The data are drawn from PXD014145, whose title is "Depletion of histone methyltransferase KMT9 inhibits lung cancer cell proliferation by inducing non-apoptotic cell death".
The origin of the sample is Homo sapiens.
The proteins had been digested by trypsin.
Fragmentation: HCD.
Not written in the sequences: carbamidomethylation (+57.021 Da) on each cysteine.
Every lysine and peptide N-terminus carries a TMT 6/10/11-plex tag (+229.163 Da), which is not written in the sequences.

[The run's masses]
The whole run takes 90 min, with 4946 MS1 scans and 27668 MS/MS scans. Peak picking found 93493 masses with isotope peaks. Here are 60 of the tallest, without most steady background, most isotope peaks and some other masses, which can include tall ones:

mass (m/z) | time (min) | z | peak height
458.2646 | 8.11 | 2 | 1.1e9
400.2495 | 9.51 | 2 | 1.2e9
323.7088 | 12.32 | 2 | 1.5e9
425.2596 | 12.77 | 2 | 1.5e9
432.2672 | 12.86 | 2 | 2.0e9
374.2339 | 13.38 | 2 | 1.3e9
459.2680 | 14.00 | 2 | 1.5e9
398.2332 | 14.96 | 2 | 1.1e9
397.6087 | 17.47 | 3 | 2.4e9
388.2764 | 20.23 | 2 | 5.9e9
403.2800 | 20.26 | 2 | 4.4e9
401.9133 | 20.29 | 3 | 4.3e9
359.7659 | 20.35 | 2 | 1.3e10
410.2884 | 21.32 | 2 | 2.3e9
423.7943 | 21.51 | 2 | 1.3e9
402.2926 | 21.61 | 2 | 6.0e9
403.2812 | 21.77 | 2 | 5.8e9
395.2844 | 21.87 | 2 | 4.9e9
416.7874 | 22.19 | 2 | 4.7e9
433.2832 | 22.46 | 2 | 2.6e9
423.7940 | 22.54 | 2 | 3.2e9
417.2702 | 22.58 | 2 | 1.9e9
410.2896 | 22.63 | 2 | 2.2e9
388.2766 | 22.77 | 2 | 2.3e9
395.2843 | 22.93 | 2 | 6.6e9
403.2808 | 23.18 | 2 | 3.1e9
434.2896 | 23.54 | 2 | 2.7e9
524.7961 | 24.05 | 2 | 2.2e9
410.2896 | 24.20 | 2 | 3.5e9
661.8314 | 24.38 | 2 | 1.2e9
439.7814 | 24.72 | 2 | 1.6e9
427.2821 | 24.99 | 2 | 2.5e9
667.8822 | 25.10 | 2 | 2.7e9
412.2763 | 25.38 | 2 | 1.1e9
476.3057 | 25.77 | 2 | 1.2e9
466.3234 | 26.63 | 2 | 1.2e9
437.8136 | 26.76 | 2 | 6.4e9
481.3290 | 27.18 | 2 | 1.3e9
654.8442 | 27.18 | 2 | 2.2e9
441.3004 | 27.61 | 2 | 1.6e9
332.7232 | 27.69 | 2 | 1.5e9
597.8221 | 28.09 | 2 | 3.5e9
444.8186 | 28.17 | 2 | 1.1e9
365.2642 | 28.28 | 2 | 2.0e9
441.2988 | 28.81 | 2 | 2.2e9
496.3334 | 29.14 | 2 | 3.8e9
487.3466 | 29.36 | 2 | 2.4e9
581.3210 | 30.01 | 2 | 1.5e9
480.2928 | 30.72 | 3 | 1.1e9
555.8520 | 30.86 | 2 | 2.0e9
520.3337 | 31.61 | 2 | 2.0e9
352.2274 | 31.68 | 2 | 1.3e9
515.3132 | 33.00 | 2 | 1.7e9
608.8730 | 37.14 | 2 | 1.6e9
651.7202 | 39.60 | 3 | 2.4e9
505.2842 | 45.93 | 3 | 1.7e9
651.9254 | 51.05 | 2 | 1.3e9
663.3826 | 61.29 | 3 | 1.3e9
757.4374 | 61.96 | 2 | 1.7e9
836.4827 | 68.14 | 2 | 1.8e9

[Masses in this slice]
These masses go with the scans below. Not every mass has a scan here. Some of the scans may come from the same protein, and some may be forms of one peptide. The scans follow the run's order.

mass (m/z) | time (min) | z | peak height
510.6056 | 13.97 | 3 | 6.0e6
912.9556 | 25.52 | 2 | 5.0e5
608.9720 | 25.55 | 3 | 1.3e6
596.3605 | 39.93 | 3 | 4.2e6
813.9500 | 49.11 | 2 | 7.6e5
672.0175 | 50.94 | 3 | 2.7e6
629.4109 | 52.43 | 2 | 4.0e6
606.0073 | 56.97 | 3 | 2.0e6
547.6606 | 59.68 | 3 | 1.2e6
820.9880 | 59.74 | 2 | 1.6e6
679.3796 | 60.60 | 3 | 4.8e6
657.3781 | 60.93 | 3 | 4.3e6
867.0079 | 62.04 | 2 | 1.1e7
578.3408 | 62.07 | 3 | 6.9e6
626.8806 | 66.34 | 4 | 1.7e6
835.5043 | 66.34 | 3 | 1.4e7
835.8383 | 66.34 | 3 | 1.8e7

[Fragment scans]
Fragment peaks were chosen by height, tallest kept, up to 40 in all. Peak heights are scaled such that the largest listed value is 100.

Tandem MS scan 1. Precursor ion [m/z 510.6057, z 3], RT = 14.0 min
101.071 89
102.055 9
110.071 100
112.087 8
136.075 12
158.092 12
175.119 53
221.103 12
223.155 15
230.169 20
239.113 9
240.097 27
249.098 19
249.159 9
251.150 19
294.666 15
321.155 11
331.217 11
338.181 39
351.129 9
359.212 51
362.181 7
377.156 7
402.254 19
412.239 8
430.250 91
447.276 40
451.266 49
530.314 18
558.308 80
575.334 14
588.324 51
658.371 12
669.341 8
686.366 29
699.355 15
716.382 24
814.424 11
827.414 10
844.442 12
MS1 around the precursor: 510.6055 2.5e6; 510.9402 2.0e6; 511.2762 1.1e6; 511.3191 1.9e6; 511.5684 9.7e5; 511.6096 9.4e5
Candidate: EAQQQQHLYR
ID confidence: 99%
Lower-ranked matches: none found
Protein: CREB-binding protein (CREBBP, Q92793)
Marked peaks:
101.071: immonium Q
102.055: immonium E
110.071: immonium H
112.087: immonium R-NH3
136.075: immonium Y
158.092: y1-NH3
175.119: y1
223.155: internal HL-CO
230.169: intact tag
251.150: internal HL
294.666: y4^2
321.155: y2-NH3
331.217: a1
338.181: y2
359.212: b1
402.254: a2
412.239: b2-H2O
430.250: b2
451.266: y3
530.314: a3
558.308: b3
588.324: y4
658.371: a4
669.341: b4-NH3
686.366: b4
699.355: y5-NH3
716.382: y5
814.424: b5
827.414: y6-NH3
844.442: y6

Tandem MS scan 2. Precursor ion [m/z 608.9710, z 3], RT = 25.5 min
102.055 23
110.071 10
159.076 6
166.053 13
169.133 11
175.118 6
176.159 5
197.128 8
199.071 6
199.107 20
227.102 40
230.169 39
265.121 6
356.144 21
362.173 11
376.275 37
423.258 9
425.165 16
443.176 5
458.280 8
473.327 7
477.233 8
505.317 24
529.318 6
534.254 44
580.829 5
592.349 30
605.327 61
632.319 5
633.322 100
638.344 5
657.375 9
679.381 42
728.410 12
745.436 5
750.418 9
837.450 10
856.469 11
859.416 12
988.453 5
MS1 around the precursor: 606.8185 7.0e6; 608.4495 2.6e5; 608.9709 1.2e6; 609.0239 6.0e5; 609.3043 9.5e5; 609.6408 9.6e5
Candidate: SCGVPEESASSEK
ID confidence: 99%
Lower-ranked matches: none found
Protein: DDB1- and CUL4-associated factor 6 (DCAF6, Q58WW2)
Marked peaks:
102.055: immonium E
159.076: internal SA
169.133: internal VP-CO
197.128: internal VP
199.107: internal PE-CO
227.102: internal PE
230.169: intact tag
356.144: internal PEE
376.275: y1
443.176: internal PEES
477.233: b2
505.317: y2
534.254: b3
592.349: y3
605.327: a4
633.322: b4
679.381: y4
750.418: y5
837.450: y6
859.416: b6
988.453: b7

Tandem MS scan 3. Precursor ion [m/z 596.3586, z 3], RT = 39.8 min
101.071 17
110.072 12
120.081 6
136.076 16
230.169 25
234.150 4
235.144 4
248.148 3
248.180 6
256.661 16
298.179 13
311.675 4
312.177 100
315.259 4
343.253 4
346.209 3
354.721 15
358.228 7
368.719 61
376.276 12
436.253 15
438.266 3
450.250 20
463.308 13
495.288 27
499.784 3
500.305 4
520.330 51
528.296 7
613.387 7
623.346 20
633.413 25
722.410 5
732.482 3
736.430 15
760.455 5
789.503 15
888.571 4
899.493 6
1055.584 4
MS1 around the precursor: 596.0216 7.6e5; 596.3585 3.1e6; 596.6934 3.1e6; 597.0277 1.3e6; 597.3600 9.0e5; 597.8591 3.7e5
Candidate: QHQLYVGVLGSK
ID confidence: 99%
Lower-ranked matches: none found
Protein: N(G),N(G)-dimethylarginine dimethylaminohydrolase 1 (DDAH1, O94760)
Marked peaks:
101.071: immonium Q
110.072: immonium H
136.076: immonium Y
230.169: intact tag
248.148: b2^2
312.177: b3^2
358.228: b1
368.719: b4^2
376.276: y1
450.250: b5^2
463.308: y2
495.288: b2
499.784: b6^2
520.330: y3
528.296: b7^2
623.346: b3
633.413: y4
732.482: y5
736.430: b4
789.503: y6
888.571: y7
899.493: b5
1055.584: b7

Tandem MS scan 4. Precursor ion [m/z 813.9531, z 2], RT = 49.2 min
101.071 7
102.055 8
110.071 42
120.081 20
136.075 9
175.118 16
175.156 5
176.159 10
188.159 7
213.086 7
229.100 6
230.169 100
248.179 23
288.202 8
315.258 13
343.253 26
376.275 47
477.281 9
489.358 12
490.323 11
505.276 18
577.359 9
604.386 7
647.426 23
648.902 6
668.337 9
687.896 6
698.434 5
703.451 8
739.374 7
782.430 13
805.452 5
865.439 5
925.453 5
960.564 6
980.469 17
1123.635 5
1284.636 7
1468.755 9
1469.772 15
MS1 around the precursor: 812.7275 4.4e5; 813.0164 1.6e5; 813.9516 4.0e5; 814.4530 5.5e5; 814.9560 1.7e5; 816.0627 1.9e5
Candidate: LFSCGADGTLK
ID confidence: 99%
Lower-ranked matches: none found
Protein: DmX-like protein 2 (DMXL2, Q8TDJ6)
Marked peaks:
120.081: immonium F
230.169: intact tag
315.258: a1
343.253: b1
376.275: y1
489.358: y2
490.323: b2
647.426: y4
865.439: b6
980.469: b7
1284.636: y10

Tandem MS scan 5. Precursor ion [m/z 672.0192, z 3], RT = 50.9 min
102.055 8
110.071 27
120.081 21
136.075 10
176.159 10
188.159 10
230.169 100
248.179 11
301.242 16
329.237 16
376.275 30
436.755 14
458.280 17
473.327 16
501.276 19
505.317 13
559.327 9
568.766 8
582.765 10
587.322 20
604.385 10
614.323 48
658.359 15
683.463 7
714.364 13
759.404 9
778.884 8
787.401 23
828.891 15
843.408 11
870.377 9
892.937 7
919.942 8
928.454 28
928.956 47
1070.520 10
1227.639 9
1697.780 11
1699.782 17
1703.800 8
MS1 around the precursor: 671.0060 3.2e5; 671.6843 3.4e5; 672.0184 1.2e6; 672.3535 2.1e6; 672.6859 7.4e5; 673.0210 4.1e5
Candidate: VEEAEPEEFVVEK with a sodium ion in place of a proton (+21.982 Da); the site is not settled
ID confidence: 90%
Lower-ranked matches: none found
Protein: Chromobox protein homolog 3 (CBX3, Q13185)
Marked peaks:
102.055: immonium E
120.081: immonium F
230.169: intact tag
301.242: a1
329.237: b1
376.275: y1
458.280: b2
501.276: y6^2
505.317: y2
559.327: a3
587.322: b3
604.385: y3
614.323: y8^2
658.359: b4
714.364: y10^2
759.404: a5
778.884: y11^2
787.401: b5
843.408: y12^2
1227.639: y8

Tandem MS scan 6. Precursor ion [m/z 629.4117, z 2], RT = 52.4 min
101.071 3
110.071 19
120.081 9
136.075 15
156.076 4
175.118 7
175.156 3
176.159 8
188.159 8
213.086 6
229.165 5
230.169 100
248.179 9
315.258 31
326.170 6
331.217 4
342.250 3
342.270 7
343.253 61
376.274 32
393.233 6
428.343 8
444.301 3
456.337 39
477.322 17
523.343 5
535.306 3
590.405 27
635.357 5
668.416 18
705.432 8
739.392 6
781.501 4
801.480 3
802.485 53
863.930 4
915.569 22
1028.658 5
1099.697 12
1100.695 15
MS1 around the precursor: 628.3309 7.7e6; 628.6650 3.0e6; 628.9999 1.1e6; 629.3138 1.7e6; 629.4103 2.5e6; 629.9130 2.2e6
Candidate: ILPDITK
ID confidence: 99%
Lower-ranked matches: none found
Protein: Large ribosomal subunit protein uL15m (MRPL15, Q9P015)
Marked peaks:
213.086: internal PD
230.169: intact tag
315.258: a1
326.170: internal LPD
343.253: b1
376.274: y1
393.233: y5-NH3^2
428.343: a2
456.337: b2
477.322: y2
590.405: y3
668.416: b4
705.432: y4
781.501: b5
802.485: y5
915.569: y6

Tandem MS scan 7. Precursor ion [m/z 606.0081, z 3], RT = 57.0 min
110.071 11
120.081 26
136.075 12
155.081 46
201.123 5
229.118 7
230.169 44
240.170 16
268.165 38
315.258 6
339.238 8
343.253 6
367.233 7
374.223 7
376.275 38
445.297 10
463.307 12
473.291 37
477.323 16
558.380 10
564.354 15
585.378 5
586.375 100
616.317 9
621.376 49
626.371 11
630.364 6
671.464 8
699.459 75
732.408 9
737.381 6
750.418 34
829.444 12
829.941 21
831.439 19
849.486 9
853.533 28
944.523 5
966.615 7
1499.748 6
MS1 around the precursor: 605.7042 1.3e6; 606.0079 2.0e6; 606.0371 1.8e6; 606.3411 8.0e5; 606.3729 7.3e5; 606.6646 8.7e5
Candidate: VSVDSNLFVYSK
ID confidence: 75%
Lower-ranked matches: none found
Protein: DmX-like protein 2 (DMXL2, Q8TDJ6), if the peptide is right
Marked peaks:
120.081: immonium F
136.075: immonium Y
230.169: intact tag
376.275: y1
445.297: y2-H2O
463.307: y2
626.371: y3
630.364: b4
831.439: b6
944.523: b7

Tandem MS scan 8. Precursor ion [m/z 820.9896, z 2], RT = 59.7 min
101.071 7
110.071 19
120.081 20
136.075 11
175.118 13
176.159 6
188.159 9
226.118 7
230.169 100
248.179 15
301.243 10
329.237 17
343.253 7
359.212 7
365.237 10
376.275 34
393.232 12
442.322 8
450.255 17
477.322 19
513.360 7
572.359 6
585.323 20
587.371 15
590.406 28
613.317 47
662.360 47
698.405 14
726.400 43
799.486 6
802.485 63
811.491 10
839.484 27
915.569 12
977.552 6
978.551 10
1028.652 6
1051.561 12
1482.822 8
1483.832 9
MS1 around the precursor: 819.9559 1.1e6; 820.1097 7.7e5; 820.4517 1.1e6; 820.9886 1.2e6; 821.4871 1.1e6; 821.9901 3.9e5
Against scan 6, this peptide measures about 383.16 Da heavier. The peaks in common include scan 6's y1, y2, y3, y5 and y6. Shifted by that mass: that scan's b1 to 726.400 (b4 here), b2 to 839.484 (b5 here), b4 to 1051.561 (b7 here).
Candidate: YGYILPDITK
ID confidence: 99%
Lower-ranked matches: none found
Protein: Large ribosomal subunit protein uL15m (MRPL15, Q9P015)
Marked peaks:
136.075: immonium Y
230.169: intact tag
365.237: a1
376.275: y1
393.232: b1
450.255: b2
477.322: y2
585.323: a3
590.406: y3
613.317: b3
698.405: a4
726.400: b4
802.485: y5
811.491: a5
839.484: b5
915.569: y6
1028.652: y7
1051.561: b7

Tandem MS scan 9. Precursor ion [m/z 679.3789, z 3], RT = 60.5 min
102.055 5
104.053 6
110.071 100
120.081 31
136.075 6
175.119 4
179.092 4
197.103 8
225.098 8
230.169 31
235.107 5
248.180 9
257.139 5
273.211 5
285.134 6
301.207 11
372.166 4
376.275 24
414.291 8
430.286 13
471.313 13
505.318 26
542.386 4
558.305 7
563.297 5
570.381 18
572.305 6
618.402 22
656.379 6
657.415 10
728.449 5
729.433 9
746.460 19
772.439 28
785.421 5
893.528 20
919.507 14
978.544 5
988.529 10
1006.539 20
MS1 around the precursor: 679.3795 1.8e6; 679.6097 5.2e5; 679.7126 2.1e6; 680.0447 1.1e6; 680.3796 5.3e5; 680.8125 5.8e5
Candidate: ALGVSN(deam)FSHFQIEK
ID confidence: 99%
Lower-ranked matches: none found
Protein: Aldo-keto reductase family 1 member B10 (AKR1B10, O60218)
Marked peaks:
102.055: immonium E
110.071: immonium H
120.081: immonium F
197.103: internal SH-CO
225.098: internal SH
230.169: intact tag
235.107: internal FS
257.139: internal HF-CO
273.211: a1
285.134: internal HF
301.207: b1
372.166: internal FSH
376.275: y1
414.291: b2
471.313: b3
505.318: y2
542.386: a4
563.297: b9-H2O^2
570.381: b4
572.305: b9^2
618.402: y3
657.415: b5
728.449: y4-H2O
729.433: y4-NH3
746.460: y4
772.439: b6
893.528: y5
919.507: b7
978.544: a8
988.529: b8-H2O
1006.539: b8

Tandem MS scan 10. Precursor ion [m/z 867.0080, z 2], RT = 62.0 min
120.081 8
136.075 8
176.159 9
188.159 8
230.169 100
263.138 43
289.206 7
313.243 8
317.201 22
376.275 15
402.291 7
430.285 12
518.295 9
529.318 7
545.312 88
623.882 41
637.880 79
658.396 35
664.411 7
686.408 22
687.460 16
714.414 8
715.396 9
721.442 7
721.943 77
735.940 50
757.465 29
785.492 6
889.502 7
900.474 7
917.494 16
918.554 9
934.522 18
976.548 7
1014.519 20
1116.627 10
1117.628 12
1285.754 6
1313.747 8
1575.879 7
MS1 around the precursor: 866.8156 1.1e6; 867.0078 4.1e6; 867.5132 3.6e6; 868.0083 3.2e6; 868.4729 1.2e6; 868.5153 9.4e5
Candidate: SLDIVCKPVPF
ID confidence: 99%
Lower-ranked matches: none found
Protein: Large ribosomal subunit protein uL15m (MRPL15, Q9P015)
Marked peaks:
120.081: immonium F
230.169: intact tag
263.138: y2
289.206: a1
317.201: b1
402.291: a2
430.285: b2
518.295: internal CK
545.312: b3
637.880: b7^2
658.396: b4
686.408: b8^2
714.414: internal VCKP
735.940: b9^2
757.465: b5
889.502: a6
917.494: b6
976.548: y6

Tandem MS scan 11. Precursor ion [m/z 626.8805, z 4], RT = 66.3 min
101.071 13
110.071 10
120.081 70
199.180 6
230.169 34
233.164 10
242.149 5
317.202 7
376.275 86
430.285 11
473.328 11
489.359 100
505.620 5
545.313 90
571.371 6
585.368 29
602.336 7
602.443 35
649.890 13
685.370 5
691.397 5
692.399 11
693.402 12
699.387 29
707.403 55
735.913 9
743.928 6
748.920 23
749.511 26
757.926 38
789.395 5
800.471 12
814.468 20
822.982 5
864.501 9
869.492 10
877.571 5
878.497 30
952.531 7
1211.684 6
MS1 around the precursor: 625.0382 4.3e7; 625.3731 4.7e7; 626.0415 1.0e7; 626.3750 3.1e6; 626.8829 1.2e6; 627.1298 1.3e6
Candidate: SIDPGLKEDTLQFLIK
ID confidence: 99%
Lower-ranked matches: none found
Protein: Condensin complex subunit 1 (NCAPD2, Q15021)
Marked peaks:
101.071: immonium Q
120.081: immonium F
230.169: intact tag
242.149: internal LQ
317.202: b1
376.275: y1
430.285: b2
489.359: y2
545.313: b3
585.368: b7^2
602.336: internal KED
602.443: y3
649.890: b8^2
699.387: b5
707.403: b9^2
748.920: b10-H2O^2
749.511: y4
757.926: b10^2
814.468: b11^2
869.492: b12-H2O^2
877.571: y5
878.497: b12^2

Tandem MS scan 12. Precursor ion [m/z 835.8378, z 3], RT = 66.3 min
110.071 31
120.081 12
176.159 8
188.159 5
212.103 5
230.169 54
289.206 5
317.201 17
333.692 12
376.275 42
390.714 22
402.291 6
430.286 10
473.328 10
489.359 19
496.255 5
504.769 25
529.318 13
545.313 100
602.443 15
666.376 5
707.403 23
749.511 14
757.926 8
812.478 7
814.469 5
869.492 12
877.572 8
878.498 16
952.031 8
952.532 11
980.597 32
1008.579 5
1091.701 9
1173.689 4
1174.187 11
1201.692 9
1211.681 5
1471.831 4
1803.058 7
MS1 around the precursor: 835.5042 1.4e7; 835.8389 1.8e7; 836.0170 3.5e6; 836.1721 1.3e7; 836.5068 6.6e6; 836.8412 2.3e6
Candidate: SIDPGLKEDTLQFLIK selected as M+1
ID confidence: 99%
Lower-ranked matches: none found
Protein: Condensin complex subunit 1 (NCAPD2, Q15021)
Marked peaks:
120.081: immonium F
230.169: intact tag
289.206: a1
317.201: b1
376.275: y1
402.291: a2
430.286: b2
489.359: y2
545.313: b3
602.443: y3
707.403: b9^2
749.511: y4
757.926: b10^2
812.478: b6
814.469: b11^2
869.492: b12-H2O^2
877.572: y5
878.498: b12^2
952.031: b13^2
952.532: b13^2 isotope
980.597: y13^2
1008.579: b14^2
1091.701: y7

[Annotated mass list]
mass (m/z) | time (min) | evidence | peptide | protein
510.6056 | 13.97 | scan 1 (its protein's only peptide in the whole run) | EAQQQQHLYR | CREBBP (rests on one peptide)
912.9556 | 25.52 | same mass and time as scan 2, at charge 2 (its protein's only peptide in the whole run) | SCGVPEESASSEK | DCAF6 (rests on one peptide)
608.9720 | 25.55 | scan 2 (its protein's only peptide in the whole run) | SCGVPEESASSEK | DCAF6 (rests on one peptide)
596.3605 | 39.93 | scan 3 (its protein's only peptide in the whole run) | QHQLYVGVLGSK | DDAH1 (rests on one peptide)
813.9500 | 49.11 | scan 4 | LFSCGADGTLK | DMXL2
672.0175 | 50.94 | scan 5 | VEEAEPEEFVVEK with a sodium ion in place of a proton (+21.982 Da); the site is not settled | CBX3
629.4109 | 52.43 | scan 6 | ILPDITK | MRPL15
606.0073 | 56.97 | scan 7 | VSVDSNLFVYSK (uncertain) | DMXL2, if the peptide is right
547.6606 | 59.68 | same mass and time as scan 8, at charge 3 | YGYILPDITK | MRPL15
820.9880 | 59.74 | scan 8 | YGYILPDITK | MRPL15
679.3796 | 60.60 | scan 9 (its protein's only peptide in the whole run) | ALGVSN(deam)FSHFQIEK | AKR1B10 (rests on one peptide)
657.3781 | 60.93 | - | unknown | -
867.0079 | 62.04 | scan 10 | SLDIVCKPVPF | MRPL15
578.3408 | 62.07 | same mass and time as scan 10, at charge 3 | SLDIVCKPVPF | MRPL15
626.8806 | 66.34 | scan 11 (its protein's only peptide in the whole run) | SIDPGLKEDTLQFLIK | NCAPD2 (rests on one peptide)
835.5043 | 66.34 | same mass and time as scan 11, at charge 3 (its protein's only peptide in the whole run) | SIDPGLKEDTLQFLIK | NCAPD2 (rests on one peptide)
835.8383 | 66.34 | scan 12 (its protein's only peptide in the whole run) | SIDPGLKEDTLQFLIK selected as M+1 | NCAPD2 (rests on one peptide)

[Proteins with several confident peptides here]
- Scans 6, 8 and 10: 3 peptides of Large ribosomal subunit protein uL15m (MRPL15, Q9P015). These scans cover residues 183-193 and 240-249 of its 296 residues.